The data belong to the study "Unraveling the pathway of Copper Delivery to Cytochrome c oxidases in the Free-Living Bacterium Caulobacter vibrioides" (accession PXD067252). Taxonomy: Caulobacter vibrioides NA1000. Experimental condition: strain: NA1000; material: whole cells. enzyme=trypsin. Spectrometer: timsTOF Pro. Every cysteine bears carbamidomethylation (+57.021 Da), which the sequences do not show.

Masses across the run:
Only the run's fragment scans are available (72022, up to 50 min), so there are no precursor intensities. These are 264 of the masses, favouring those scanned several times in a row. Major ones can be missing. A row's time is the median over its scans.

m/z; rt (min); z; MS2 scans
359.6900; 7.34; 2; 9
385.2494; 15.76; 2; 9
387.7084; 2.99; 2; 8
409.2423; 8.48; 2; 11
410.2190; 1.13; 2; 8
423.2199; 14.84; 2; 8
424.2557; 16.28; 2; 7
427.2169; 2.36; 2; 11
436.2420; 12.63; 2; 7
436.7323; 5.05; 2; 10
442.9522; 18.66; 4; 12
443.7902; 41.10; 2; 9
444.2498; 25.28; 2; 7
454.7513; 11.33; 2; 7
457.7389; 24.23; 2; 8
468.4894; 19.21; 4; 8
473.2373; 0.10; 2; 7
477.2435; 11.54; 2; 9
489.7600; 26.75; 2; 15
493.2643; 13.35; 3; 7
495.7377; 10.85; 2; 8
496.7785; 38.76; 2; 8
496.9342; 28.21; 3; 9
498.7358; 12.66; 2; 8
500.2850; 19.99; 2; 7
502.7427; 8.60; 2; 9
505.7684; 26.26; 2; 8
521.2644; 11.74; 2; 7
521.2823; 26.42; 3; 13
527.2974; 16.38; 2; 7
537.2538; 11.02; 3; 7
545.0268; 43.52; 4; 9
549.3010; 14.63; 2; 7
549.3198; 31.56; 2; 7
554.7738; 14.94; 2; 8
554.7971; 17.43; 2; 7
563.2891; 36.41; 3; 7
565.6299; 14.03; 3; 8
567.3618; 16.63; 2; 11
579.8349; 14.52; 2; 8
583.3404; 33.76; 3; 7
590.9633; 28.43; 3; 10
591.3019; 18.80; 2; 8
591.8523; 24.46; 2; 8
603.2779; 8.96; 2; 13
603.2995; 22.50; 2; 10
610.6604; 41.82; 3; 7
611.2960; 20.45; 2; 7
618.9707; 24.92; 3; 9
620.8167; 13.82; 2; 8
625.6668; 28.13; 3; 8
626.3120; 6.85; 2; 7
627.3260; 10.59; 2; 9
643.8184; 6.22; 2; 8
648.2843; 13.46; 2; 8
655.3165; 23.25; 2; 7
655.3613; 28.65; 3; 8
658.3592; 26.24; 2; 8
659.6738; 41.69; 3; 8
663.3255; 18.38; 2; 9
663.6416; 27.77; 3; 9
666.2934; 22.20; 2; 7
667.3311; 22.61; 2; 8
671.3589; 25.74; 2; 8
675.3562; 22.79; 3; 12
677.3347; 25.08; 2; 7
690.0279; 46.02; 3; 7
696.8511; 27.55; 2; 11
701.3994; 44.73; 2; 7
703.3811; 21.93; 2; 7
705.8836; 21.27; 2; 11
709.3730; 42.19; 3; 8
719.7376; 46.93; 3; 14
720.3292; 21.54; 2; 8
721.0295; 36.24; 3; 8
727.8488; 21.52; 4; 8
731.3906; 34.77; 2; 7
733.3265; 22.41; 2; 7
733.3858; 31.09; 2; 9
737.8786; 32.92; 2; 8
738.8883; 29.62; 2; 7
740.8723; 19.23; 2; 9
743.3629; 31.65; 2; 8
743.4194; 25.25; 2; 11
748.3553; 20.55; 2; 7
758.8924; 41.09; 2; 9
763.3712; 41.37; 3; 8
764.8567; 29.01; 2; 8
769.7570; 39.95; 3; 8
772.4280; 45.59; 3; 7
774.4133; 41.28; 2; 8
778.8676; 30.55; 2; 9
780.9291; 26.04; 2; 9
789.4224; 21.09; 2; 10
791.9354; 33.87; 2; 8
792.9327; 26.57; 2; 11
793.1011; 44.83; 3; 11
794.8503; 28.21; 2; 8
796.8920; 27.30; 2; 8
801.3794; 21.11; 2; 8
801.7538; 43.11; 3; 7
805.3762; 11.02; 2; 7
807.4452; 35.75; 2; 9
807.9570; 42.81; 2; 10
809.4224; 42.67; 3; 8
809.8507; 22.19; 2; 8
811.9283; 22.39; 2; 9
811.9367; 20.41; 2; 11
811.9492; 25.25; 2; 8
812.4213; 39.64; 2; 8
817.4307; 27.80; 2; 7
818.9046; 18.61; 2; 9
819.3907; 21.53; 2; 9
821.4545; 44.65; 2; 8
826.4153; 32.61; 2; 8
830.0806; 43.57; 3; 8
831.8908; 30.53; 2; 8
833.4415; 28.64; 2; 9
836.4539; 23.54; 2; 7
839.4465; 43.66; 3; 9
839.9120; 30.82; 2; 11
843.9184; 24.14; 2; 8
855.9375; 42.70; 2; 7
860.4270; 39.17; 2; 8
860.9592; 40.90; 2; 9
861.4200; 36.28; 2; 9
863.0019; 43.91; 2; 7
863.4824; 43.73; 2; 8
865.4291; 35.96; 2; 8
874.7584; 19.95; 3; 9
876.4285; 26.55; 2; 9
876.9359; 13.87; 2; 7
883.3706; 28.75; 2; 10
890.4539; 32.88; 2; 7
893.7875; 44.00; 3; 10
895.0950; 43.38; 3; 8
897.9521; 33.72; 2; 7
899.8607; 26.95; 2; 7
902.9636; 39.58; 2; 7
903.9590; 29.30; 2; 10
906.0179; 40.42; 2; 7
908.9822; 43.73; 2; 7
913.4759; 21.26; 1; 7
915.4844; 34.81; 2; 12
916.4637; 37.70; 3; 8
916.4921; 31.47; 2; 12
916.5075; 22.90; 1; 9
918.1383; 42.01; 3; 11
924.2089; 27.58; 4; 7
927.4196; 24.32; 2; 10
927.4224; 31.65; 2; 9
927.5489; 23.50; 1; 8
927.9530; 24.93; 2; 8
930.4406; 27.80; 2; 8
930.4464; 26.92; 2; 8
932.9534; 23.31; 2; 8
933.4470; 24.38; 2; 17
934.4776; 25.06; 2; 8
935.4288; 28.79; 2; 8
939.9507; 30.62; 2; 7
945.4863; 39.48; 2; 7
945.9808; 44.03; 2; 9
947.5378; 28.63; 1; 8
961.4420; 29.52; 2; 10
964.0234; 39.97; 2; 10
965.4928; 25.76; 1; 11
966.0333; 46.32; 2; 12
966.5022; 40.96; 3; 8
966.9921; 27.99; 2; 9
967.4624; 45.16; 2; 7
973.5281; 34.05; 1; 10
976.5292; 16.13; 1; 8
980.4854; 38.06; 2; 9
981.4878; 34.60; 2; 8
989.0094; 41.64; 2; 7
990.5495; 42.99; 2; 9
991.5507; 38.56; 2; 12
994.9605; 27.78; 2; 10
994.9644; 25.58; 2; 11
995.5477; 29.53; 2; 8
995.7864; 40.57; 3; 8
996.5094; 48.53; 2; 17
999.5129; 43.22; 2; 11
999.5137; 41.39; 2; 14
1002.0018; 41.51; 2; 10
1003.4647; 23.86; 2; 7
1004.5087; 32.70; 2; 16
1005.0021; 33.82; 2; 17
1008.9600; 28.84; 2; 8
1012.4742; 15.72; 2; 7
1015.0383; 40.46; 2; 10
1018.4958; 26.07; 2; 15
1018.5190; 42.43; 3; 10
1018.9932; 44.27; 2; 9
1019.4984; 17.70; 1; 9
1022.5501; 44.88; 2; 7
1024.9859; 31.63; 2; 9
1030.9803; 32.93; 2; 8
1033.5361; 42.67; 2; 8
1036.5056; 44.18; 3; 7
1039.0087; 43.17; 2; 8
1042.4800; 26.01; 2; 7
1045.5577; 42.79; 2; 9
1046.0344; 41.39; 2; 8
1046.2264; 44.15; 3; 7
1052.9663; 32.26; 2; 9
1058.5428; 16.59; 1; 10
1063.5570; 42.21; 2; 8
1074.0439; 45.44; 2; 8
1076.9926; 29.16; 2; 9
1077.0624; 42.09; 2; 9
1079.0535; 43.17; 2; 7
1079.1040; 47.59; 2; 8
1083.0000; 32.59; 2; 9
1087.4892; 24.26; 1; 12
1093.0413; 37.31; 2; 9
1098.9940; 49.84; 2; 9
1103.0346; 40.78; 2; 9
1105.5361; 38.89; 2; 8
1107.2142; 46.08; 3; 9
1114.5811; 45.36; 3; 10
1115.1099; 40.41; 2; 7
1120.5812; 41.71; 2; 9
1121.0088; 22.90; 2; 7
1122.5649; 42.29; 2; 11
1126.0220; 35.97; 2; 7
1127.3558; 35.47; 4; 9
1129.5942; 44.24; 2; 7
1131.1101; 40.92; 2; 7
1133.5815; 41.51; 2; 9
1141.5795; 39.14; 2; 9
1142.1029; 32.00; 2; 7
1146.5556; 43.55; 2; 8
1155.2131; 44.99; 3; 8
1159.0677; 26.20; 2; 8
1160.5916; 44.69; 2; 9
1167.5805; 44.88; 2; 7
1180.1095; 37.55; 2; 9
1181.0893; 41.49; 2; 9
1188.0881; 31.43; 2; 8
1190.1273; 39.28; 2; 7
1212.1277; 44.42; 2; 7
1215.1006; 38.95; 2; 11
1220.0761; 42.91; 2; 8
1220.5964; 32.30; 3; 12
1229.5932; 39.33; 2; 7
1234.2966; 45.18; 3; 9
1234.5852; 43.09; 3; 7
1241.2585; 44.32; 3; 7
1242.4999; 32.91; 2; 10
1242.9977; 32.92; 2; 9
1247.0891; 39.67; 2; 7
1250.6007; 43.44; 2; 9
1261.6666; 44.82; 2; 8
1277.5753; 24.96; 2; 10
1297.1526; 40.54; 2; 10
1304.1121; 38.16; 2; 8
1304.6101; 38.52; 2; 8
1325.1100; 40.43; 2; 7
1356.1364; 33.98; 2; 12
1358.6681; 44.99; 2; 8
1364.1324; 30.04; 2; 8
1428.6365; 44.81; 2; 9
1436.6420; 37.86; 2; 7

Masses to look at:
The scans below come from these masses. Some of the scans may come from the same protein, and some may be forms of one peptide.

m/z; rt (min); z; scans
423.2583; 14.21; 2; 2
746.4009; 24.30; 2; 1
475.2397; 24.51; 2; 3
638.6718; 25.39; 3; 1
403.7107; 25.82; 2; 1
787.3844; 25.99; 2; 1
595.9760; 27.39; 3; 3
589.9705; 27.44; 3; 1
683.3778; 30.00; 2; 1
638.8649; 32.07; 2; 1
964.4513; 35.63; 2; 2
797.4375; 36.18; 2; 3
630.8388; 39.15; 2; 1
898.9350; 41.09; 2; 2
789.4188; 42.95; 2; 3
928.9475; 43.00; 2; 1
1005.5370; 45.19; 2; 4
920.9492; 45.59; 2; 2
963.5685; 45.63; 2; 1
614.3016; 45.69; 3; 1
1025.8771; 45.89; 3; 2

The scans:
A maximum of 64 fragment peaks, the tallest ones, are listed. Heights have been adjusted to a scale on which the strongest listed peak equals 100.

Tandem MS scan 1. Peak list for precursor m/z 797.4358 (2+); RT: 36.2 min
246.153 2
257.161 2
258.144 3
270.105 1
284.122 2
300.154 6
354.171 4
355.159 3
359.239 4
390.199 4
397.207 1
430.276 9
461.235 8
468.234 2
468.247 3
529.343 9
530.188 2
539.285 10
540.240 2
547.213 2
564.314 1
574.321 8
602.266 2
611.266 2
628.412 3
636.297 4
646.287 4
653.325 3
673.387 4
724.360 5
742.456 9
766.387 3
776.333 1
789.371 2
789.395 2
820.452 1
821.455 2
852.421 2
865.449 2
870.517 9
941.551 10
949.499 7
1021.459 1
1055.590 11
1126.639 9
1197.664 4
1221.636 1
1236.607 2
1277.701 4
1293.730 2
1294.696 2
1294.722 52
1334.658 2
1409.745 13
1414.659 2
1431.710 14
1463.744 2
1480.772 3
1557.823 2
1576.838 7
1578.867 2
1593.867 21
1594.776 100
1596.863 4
Putative peptide: LADPAANAQNVVALAR
Conf.: 99%
From: Glutamine-dependent NAD(+) synthetase (nadE, A0A0H3CE54)
Labelled peaks:
y13	1294.722
p	1593.867
y14	1409.745
y10	1055.590
y9	941.551
b6	539.285
y11	1126.639
y8	870.517
y4	430.276
y5	529.343
y7	742.456
b3	300.154
b8	724.360
y13-NH3	1277.701
y3	359.239
y12	1197.664
b7-NH3	636.297
b7	653.325
y6	628.412
internal ADPA	355.159
b5	468.247
y15	1480.772
internal ADP	284.122
y15-NH3	1463.744
y2	246.153
b9	852.421
b4	397.207
Likely co-fragmented peptide: YPDGNVEFVIADQK [z=2] - y3 390.199, y4 461.235, b5 547.213, y5 574.321, y6 673.387, y7 820.452, y8 949.499, b9 1021.459, y12 1334.658, y13 1431.710

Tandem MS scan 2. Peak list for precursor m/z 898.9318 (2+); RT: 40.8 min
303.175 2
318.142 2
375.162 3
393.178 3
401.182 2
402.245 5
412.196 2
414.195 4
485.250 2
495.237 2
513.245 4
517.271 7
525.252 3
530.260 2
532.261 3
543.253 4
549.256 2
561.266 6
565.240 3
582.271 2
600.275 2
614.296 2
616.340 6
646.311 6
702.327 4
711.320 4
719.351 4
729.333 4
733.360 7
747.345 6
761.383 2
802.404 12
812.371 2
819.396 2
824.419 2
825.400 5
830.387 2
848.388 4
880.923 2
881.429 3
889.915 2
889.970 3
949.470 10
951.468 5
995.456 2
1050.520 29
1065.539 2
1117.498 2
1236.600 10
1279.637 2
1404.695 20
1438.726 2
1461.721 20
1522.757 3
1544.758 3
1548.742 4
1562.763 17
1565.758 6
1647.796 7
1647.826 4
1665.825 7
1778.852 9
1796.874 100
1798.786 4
Putative peptide: FSTGPAWTFADVDVQR
Conf.: 99%
From: Glutamine-dependent NAD(+) synthetase (nadE, A0A0H3CE54)
Labelled peaks:
y9	1050.520
y12	1404.695
y13	1461.721
y14	1562.763
y7	802.404
y8	949.470
y10	1236.600
y4	517.271
b7	747.345
b6	561.266
y5	616.340
y3	402.245
y15++	825.400
b7-H2O	729.333
b6-H2O	543.253
b8	848.388
a7	719.351
b4-H2O	375.162
y14-H2O	1544.758
b4	393.178
y2	303.175
p-H2O++	889.915
b3-H2O	318.142
b8-H2O	830.387
b9	995.456
internal GPAW	412.196

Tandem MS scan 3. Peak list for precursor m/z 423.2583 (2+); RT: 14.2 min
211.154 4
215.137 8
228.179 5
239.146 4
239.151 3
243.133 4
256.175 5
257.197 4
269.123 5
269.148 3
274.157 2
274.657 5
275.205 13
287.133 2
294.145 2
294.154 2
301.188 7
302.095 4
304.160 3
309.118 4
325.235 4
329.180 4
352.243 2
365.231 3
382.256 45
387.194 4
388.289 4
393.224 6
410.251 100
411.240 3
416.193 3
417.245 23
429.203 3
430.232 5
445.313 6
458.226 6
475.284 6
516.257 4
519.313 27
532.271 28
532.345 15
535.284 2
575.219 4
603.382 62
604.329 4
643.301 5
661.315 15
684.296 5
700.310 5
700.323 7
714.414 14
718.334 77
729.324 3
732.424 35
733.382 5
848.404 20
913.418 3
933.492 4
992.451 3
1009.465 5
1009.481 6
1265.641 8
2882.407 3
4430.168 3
Putative peptide: LEASGLKK
Conf.: 99%
From: Glutamine-dependent NAD(+) synthetase (nadE, A0A0H3CE54)
Labelled peaks:
y6	603.382
y7	732.424
y5	532.345
y7-H2O	714.414
y2	275.205
a2	215.137
b5	458.226
y4	445.313
a5	430.232
internal ASGL	329.180
y2-H2O	257.197
y3	388.289
b2	243.133
Likely co-fragmented peptide: RVPGHGEDLER [z=3] - b2 256.175, y2 304.160, b4 410.251, y3 417.245, y4 532.271, b6 604.329, y5 661.315, y6 718.334, b8 848.404, y9 1009.465

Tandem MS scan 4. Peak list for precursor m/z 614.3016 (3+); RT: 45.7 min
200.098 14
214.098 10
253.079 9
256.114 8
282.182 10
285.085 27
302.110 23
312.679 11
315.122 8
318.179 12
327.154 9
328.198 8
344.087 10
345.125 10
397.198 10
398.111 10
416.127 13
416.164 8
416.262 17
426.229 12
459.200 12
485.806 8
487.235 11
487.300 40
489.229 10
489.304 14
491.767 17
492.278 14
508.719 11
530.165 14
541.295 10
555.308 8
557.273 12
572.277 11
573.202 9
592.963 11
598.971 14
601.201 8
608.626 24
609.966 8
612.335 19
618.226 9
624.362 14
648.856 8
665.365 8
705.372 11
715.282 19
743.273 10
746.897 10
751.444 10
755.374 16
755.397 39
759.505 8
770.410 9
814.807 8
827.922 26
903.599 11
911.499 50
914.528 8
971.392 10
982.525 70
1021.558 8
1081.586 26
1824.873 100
Putative peptide: WDMGGAAAVAGVMHALAGR
Conf.: 99%
From: Probable cytosol aminopeptidase (pepA, Q9A7M9)
Labelled peaks:
y10	982.525
y9	911.499
y5	487.300
y7	755.397
y11	1081.586
y18++	827.922
p-NH3+++	608.626
b2	302.110
y13++	612.335
y4	416.262
y10++	491.767
y6	624.362
y6++	312.679
y11++	541.295
y17++	770.410
b6	618.226

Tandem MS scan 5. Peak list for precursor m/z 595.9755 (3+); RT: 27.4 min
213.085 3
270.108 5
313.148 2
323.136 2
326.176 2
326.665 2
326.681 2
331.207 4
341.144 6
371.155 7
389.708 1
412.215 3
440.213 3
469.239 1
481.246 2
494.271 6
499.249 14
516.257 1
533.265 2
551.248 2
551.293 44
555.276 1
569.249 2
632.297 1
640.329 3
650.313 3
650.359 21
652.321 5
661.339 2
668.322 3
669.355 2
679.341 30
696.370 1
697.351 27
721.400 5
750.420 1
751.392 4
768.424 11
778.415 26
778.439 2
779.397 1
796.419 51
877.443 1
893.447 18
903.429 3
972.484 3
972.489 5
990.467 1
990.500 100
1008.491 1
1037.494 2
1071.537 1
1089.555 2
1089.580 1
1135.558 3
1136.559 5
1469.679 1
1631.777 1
Putative peptide: KPSADPTVPDGAVGYGVR
Conf.: 99%
From: Probable cytosol aminopeptidase (pepA, Q9A7M9)
Labelled peaks:
y10	990.500
b8	796.419
y5	551.293
b7-H2O	679.341
b7	697.351
y8	778.415
y6	650.359
y9	893.447
b5	499.249
a8	768.424
internal PSAD	371.155
internal PDGA	341.144
y4	494.271
b12	1136.559
y7	721.400
y10-H2O	972.489
internal PDG	270.108
y3	331.207
internal PDGAV	440.213
internal DP	213.085
b11++	533.265
b5-H2O	481.246
a7	669.355
b8-NH3	779.397
b10	1008.491
y8++	389.708
y11	1089.580

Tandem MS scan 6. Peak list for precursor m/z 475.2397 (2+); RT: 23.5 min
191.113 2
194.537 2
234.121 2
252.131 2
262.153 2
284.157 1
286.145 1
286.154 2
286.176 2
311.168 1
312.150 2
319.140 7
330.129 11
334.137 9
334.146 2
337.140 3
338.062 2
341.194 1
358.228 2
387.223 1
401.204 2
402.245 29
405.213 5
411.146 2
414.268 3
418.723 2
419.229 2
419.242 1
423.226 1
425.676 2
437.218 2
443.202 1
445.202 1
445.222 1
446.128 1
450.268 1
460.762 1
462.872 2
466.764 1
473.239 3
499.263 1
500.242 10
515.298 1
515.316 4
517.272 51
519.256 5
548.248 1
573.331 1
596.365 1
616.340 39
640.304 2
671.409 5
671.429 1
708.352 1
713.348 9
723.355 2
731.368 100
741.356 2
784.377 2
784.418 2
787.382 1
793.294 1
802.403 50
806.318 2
Compared with scan 2, the neutral mass is about 847.38 Da lighter. Shared peaks include that scan's y3, y4, y5 and y7.
Putative peptide: FADVDVQR
Conf.: 99%
From: Glutamine-dependent NAD(+) synthetase (nadE, A0A0H3CE54)
Labelled peaks:
y6	731.368
y4	517.272
y7	802.403
y5	616.340
y3	402.245
internal DVD	330.129
y4-NH3	500.242
b3	334.137
y4-H2O	499.263

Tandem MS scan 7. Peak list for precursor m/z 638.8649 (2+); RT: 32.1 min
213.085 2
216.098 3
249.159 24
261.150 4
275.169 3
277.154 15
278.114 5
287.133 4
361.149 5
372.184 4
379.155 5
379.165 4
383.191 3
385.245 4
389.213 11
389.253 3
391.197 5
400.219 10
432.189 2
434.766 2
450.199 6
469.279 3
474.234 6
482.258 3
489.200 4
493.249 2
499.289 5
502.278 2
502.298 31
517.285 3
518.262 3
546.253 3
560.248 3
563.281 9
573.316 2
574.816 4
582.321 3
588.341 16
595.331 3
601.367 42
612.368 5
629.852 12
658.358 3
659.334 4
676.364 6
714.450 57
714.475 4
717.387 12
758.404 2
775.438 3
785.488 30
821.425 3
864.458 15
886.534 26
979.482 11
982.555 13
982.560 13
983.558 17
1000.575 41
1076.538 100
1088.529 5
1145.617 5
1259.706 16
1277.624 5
Putative peptide: LYNTAIVIQGGK
Conf.: 99%
From: Glutamine-dependent NAD(+) synthetase (nadE, A0A0H3CE54)
Labelled peaks:
y7	714.450
y6	601.367
y10	1000.575
y5	502.298
y8	785.488
y9	886.534
a2	249.159
y10-NH3	983.558
b2	277.154
y10-H2O	982.560
y4	389.213
internal NTAI	400.219
b5	563.281
internal YNTA	450.199
b4-H2O	474.234
b6	676.364
internal YN	278.114
b3	391.197
y11-H2O	1145.617
b6-NH3	659.334
internal NTA	287.133
y4-NH3	372.184
internal TAIV	385.245
y11++	582.321
b6-H2O	658.358
b5-NH3	546.253
internal NT	216.098
b7	775.438
b7-NH3	758.404
y11-H2O++	573.316
y9-H2O++	434.766

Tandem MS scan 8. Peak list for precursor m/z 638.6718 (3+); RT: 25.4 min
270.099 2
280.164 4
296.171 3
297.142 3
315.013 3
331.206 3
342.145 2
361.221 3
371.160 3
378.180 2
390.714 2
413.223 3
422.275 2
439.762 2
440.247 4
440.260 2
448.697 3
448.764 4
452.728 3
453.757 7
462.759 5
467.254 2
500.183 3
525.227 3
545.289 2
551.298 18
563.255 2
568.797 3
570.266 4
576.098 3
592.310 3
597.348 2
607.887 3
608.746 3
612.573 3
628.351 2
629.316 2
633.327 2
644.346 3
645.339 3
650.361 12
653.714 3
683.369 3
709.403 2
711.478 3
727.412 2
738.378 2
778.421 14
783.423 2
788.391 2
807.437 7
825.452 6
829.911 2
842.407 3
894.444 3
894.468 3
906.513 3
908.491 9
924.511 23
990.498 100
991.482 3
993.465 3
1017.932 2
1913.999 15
Against scan 5, the neutral mass is about 128.09 Da heavier. Recurring here: that scan's y3, y5, y6, y8 and y10. Shifted by that mass: scan 5's b7 to 825.452 (b8 here), b8 to 924.511 (b9 here).
Putative peptide: KKPSADPTVPDGAVGYGVR
Conf.: 90%
From: Probable cytosol aminopeptidase (pepA, Q9A7M9)
Labelled peaks:
y10	990.498
b9	924.511
y5	551.298
p	1913.999
y8	778.421
y6	650.361
b9-H2O++	453.757
b8-H2O	807.437
b8	825.452
b9++	462.759
b9-H2O	906.513
y13++	644.346
b8++	413.223
b11++	568.797
y3	331.206
y6-NH3	633.327
y11++	545.289

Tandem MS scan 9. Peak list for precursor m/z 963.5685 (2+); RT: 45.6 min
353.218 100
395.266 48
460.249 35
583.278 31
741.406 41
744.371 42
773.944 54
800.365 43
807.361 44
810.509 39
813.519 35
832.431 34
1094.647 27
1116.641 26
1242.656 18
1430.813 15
Putative peptide: LVIGISGGLDSTQALLVAAK
Conf.: 50%
From: Glutamine-dependent NAD(+) synthetase (nadE, A0A0H3CE54), if the peptide is right
Labelled peaks:
b9	810.509
y8	813.519
y11	1116.641
y15	1430.813

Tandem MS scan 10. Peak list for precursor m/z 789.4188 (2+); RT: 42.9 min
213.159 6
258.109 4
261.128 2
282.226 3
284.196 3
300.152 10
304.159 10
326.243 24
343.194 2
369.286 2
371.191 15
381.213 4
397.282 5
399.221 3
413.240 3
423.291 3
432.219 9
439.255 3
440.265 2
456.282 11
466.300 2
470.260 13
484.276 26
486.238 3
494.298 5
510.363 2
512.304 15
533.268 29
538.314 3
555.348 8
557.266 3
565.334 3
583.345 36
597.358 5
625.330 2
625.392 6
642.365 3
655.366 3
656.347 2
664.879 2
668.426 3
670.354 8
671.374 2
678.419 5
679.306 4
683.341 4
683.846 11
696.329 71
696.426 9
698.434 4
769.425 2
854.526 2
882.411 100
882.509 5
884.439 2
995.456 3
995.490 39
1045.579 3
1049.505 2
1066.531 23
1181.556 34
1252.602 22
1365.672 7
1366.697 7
Putative peptide: LVLADALWYTQER
Conf.: 99%
From: Probable cytosol aminopeptidase (pepA, Q9A7M9)
Labelled peaks:
y6	882.411
y5	696.329
y7	995.490
b6	583.345
y9	1181.556
y4	533.268
b3	326.243
y8	1066.531
y10	1252.602
internal LADA	371.191
b5	512.304
internal LAD	300.152
y2	304.159
b7	696.426
y3	432.219
a6	555.348
y11	1365.672
b2	213.159
b4	397.282
b8	882.509
b5-H2O	494.298
b7-H2O	678.419
y11++	683.341
internal QE	258.109
y5-NH3	679.306
internal VLA	284.196
b9	1045.579
internal VLAD	399.221
b6-H2O	565.334
a4	369.286
y8-NH3	1049.505

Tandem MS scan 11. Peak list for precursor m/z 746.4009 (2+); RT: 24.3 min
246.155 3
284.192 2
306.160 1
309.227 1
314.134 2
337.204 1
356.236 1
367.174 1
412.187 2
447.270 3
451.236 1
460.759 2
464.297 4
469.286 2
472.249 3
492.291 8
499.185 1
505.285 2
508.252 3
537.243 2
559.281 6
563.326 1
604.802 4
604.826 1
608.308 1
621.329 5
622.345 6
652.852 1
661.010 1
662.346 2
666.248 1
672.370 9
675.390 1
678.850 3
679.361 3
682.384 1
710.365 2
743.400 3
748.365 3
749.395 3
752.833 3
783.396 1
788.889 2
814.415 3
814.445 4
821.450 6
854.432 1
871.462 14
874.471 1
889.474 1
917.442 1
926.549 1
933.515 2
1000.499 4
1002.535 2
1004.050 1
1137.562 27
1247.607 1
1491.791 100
Putative peptide: AVLAHEGAALSPEAR
Conf.: 99%
From: Probable cytosol aminopeptidase (pepA, Q9A7M9)
Labelled peaks:
p	1491.791
y11	1137.562
y9	871.462
y6	672.370
b5	492.291
y5	559.281
b6	621.329
y12++	604.802
a5	464.297
y8	814.445
y10	1000.499
b8	749.395
y2	246.155
y4	472.249
y7	743.400
b11-H2O	1002.535
b3	284.192
b10	933.515
internal SPE	314.134
y9-NH3	854.432

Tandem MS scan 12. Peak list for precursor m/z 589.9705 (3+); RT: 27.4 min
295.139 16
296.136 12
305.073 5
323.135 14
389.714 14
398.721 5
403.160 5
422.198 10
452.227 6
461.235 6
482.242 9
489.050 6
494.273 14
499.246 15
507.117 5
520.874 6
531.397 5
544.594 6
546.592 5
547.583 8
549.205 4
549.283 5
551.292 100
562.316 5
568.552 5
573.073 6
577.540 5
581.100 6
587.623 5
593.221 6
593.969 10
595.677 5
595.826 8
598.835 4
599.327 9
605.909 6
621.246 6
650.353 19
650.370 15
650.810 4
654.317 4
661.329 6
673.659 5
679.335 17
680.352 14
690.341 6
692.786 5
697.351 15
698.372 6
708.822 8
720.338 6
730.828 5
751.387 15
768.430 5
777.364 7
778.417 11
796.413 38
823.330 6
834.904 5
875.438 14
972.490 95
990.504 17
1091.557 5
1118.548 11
Putative peptide: no confident match

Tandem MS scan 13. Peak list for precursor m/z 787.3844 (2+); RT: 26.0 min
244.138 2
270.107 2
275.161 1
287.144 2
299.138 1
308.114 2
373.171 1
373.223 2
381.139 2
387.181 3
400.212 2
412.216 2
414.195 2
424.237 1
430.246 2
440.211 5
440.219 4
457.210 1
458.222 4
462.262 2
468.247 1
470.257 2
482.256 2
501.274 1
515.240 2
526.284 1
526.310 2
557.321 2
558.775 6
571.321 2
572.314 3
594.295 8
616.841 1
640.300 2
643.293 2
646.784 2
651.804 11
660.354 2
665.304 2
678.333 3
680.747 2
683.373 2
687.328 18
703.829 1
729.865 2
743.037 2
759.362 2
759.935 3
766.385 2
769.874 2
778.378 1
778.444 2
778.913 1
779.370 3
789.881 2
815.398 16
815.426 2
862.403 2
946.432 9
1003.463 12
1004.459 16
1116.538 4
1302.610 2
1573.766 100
Putative peptide: TVADAIGMHESTVSR
Conf.: 99%
From: RNA polymerase sigma-54 factor (rpoN, Q03408)
Labelled peaks:
y13++	687.328
y7	815.398
y9	1003.463
y12++	651.804
y8	946.432
y11++	594.295
y10++	558.775
b5-H2O	440.211
y10	1116.538
b5	458.222
y6	678.333
b4	387.181
b8	759.362
y2-H2O	244.138
y12	1302.610
y12-NH3++	643.293
y4	462.262
p-H2O++	778.378

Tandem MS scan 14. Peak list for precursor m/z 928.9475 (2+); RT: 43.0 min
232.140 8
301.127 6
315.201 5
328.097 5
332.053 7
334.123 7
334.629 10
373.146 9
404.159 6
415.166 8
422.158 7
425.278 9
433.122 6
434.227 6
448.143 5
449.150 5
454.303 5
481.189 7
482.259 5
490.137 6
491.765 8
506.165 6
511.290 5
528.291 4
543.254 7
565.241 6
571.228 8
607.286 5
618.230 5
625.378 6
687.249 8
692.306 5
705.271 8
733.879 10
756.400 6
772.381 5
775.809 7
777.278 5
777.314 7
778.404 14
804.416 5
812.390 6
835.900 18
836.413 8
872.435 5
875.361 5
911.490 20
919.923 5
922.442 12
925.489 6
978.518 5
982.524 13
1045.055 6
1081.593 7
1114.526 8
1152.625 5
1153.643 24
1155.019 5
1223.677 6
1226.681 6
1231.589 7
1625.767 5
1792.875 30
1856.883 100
Compared with scan 4, this peptide measures about 16.00 Da heavier. Recurring here: that scan's y9, y10, y10++ and y11. Moved by the same mass, divided by the ion's charge: that scan's y17++ to 778.404.
Putative peptide: WDM(ox)GGAAAVAGVMHALAGR
Conf.: 99%
From: Probable cytosol aminopeptidase (pepA, Q9A7M9)
Labelled peaks:
p	1856.883
y9	911.490
y18++	835.900
y17++	778.404
y10	982.524
y10++	491.765
b7-H2O	687.249
b7	705.271
y2	232.140
y11	1081.593
b4	506.165
y13	1223.677
b9	875.361
b3	449.150
y12	1152.625
b17	1625.767

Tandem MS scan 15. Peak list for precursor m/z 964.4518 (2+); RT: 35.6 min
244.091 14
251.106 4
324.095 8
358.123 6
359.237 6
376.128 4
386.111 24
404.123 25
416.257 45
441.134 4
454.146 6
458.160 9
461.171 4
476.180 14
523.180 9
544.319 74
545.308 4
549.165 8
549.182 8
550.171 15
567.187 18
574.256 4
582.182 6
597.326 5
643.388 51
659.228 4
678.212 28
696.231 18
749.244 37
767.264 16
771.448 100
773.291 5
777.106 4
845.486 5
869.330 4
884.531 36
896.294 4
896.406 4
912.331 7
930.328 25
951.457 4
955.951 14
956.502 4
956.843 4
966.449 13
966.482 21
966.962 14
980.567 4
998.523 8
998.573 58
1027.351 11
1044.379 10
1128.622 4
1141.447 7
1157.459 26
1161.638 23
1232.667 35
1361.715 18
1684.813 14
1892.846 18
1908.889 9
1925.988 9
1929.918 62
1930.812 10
Putative peptide: ENCYEAYNIQVQGLAR
Conf.: 99%
From: Glutamine-dependent NAD(+) synthetase (nadE, A0A0H3CE54)
Labelled peaks:
y7	771.448
y5	544.319
y9	998.573
y6	643.388
y4	416.257
b6-H2O	749.244
y8	884.531
y11	1232.667
b5-H2O	678.212
b9	1157.459
b3	404.123
b7	930.328
b3-H2O	386.111
y10	1161.638
b5	696.231
b4	567.187
y12	1361.715
b6	767.264
b2	244.091
p-NH3++	955.951
y14	1684.813
b8-NH3	1027.351
b8	1044.379
b4-H2O	549.182
b7-H2O	912.331
y3	359.237
a3	376.128

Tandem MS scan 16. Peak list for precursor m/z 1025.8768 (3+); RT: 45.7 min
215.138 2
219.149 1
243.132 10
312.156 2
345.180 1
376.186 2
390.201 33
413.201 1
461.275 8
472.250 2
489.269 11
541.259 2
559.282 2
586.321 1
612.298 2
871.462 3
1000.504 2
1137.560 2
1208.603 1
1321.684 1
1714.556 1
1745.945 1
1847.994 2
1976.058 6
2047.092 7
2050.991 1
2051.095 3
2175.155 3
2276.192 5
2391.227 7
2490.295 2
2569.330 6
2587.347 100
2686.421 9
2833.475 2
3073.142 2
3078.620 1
Relative to scan 11, this peptide measures about 1583.82 Da heavier. The peaks in common include scan 11's y4, y5, y9, y10 and y11.
Putative peptide: IEFVPVDTQAGATAALAVLAHEGAALSPEAR
Conf.: 99%
From: Probable cytosol aminopeptidase (pepA, Q9A7M9)
Labelled peaks:
y27	2587.347
b3	390.201
b4	489.269
b2	243.132
y28	2686.421
a4	461.275
y25	2391.227
y22	2047.092
y21	1976.058
y27-H2O	2569.330
y24	2276.192
y23	2175.155
y9	871.462
y26	2490.295
a2	215.138
internal PVDTQ	541.259
y11	1137.560
y4	472.250
y29	2833.475
internal PVDTQA	612.298
y5	559.282
y19	1847.994
internal EFV	376.186
internal PVD	312.156
y10	1000.504
b5	586.321
y12	1208.603
y13	1321.684
internal PVDT	413.201

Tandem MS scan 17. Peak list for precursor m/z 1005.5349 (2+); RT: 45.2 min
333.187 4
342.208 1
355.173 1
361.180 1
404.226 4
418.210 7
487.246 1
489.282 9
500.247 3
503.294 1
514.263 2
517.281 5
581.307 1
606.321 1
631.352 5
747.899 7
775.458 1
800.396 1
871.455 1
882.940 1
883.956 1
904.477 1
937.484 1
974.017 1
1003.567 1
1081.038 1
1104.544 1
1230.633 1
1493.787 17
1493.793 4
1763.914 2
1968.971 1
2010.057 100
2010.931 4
Putative peptide: FVNGVPWAHLDIASVAWK
Conf.: 99%
From: Probable cytosol aminopeptidase (pepA, Q9A7M9)
Labelled peaks:
p	2010.057
y13	1493.787
a5	489.282
b4	418.210
b5	517.281
y3	404.226
y2	333.187
b5-NH3	500.247
y16	1763.914
b8	871.455
y4	503.294
b7	800.396
b3	361.180
b10-NH3	1104.544
internal PWA	355.173

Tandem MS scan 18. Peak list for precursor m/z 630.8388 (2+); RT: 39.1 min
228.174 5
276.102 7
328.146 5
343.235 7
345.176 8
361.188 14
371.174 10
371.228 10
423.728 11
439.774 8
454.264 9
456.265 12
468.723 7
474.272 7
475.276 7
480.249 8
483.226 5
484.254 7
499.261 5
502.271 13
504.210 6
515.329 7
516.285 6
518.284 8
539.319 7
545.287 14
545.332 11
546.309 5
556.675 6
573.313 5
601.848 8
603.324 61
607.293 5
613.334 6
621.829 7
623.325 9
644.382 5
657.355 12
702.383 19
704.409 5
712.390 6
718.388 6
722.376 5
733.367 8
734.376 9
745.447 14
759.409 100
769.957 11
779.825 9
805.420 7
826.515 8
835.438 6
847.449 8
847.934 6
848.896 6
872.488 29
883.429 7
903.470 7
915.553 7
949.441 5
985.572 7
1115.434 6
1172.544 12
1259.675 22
Putative peptide: MGSLLGVGQGSVR
Conf.: 99%
From: Probable cytosol aminopeptidase (pepA, Q9A7M9)
Labelled peaks:
y8	759.409
y6	603.324
y9	872.488
y7	702.383
b5	502.271
internal GSLL	371.228
b4-H2O	371.174
b5-H2O	484.254
y10	985.572
b10-NH3	883.429
p-H2O++	621.829
b3	276.102
a5	474.272
y5	546.309

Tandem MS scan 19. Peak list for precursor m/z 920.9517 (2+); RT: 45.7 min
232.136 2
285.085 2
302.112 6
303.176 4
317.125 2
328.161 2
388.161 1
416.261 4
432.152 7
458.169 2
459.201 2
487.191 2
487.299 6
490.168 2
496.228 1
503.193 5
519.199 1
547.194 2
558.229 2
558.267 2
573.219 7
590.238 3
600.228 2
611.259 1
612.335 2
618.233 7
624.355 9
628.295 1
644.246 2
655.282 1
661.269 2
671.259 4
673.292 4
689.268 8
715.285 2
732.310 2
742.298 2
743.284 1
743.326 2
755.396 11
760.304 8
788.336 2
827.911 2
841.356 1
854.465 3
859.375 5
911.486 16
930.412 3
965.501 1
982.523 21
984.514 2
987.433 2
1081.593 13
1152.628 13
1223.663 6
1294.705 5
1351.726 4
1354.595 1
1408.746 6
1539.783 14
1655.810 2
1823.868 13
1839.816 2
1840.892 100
Same neutral mass as scan 4, in a different charge state and at about the same time. Shared peaks include that scan's y5, y6, y7, y9, y10, y11, y13++ and y18++.
Putative peptide: WDMGGAAAVAGVMHALAGR
Conf.: 99%
From: Probable cytosol aminopeptidase (pepA, Q9A7M9)
Labelled peaks:
p	1840.892
y10	982.523
y9	911.486
y17	1539.783
y12	1152.628
y11	1081.593
y7	755.396
y6	624.355
b7	689.268
b8	760.304
b6	618.233
y5	487.299
y16	1408.746
y13	1223.663
b2	302.112
b9	859.375
y14	1294.705
y3	303.176
y4	416.261
b7-H2O	671.259
y15	1351.726
b10	930.412
y8	854.465
a6	590.238
b5	547.194
b6-H2O	600.228
y18++	827.911
b11	987.433
a8	732.310
b8-H2O	742.298
internal MGGA	317.125
y13++	612.335
y10-NH3	965.501
a5	519.199
b9-H2O	841.356
b14	1354.595

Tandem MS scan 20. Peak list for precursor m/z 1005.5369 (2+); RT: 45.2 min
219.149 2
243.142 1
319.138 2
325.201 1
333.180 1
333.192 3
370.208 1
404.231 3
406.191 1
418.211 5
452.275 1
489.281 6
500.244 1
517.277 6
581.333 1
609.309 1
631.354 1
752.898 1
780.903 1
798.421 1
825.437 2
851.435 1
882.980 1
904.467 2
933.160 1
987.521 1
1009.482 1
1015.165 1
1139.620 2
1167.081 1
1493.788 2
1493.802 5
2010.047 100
Same precursor as scan 17 and at about the same time. Shared peaks include that scan's b4, b5, y2, y3 and y13.
Putative peptide: FVNGVPWAHLDIASVAWK
Conf.: 90%
From: Probable cytosol aminopeptidase (pepA, Q9A7M9)
Labelled peaks:
p	2010.047
b5	517.277
a5	489.281
b4	418.211
y2	333.192
y3	404.231
y15++	825.437
a2	219.149
y10	1139.620
y13	1493.788

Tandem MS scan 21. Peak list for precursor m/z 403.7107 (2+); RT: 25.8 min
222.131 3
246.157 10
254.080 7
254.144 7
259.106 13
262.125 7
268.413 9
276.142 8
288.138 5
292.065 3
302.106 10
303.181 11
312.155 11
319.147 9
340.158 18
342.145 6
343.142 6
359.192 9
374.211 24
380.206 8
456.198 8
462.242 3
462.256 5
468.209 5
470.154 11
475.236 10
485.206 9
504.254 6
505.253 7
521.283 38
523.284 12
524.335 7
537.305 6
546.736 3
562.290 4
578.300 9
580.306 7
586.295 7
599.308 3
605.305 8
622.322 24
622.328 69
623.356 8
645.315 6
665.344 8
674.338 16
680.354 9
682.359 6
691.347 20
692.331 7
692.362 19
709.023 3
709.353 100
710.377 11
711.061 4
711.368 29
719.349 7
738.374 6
Putative peptide: PSTFQAR
Conf.: 99%
From: Multidrug resistance protein A, efflux pump (CCNA_03830, A0A0H3CCL9)
Labelled peaks:
y6	709.353
y5	622.328
y4	521.283
y3	374.211
y6-H2O	691.347
y2	246.157
y5-NH3	605.305
y6-NH3	692.331
y4-NH3	504.254

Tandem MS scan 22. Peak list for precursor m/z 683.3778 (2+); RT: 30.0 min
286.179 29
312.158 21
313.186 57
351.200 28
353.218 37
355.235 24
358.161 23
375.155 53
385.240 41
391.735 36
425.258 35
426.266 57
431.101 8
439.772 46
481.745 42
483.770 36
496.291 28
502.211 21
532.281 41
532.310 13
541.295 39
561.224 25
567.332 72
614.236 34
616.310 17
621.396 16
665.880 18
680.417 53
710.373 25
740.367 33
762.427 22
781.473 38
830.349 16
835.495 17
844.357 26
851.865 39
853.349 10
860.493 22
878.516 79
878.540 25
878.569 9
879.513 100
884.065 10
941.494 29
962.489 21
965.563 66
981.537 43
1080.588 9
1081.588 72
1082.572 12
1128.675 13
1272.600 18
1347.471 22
Putative peptide: ALTDSPTLAAHLR
Conf.: 99%
From: RNA polymerase sigma-54 factor (rpoN, Q03408)
Labelled peaks:
y8	878.516
y5	567.332
y9	965.563
y6	680.417
y8++	439.772
y10-NH3++	532.281
y7	781.473
y3	425.258
b3	286.179
b10	941.494
y4	496.291
y8-H2O	860.493
y10	1080.588

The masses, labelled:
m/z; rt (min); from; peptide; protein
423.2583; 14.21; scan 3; LEASGLKK; nadE
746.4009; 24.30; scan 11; AVLAHEGAALSPEAR; pepA
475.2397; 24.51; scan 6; FADVDVQR; nadE
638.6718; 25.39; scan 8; KKPSADPTVPDGAVGYGVR; pepA
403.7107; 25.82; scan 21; PSTFQAR; Multidrug resistance protein A, efflux pump (A0A0H3CCL9)
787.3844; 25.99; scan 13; TVADAIGMHESTVSR; rpoN
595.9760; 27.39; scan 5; KPSADPTVPDGAVGYGVR; pepA
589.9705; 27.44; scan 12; no label; -
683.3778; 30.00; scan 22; ALTDSPTLAAHLR; rpoN
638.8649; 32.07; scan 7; LYNTAIVIQGGK; nadE
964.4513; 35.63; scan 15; ENCYEAYNIQVQGLAR; nadE
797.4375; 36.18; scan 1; LADPAANAQNVVALAR; nadE
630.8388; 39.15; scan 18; MGSLLGVGQGSVR; pepA
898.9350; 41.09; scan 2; FSTGPAWTFADVDVQR; nadE
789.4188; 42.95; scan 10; LVLADALWYTQER; pepA
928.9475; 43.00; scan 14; WDM(ox)GGAAAVAGVMHALAGR; pepA
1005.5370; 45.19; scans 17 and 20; FVNGVPWAHLDIASVAWK; pepA
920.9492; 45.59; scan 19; WDMGGAAAVAGVMHALAGR; pepA
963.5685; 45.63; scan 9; LVIGISGGLDSTQALLVAAK (uncertain); nadE, if the peptide is right
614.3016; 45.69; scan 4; WDMGGAAAVAGVMHALAGR; pepA
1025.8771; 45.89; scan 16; IEFVPVDTQAGATAALAVLAHEGAALSPEAR; pepA

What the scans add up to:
- Scans 1, 2, 3, 6, 7 and 15: 6 peptides of Glutamine-dependent NAD(+) synthetase (nadE, A0A0H3CE54). These scans cover residues 26-41, 106-117, 267-282, 341-356 and 358-365 of its 678 residues. Scan 9 may belong here too.
- Scans 4, 5, 8, 10, 11, 14, 16, 17, 18, 19 and 20: 8 peptides of Probable cytosol aminopeptidase (pepA, Q9A7M9). These scans cover residues 3-33, 221-233, 280-298, 345-357 and 446-481 of its 493 residues.
- Scans 13 and 22: 2 peptides of RNA polymerase sigma-54 factor (rpoN, Q03408). These scans cover residues 132-144 and 383-397 of its 497 residues.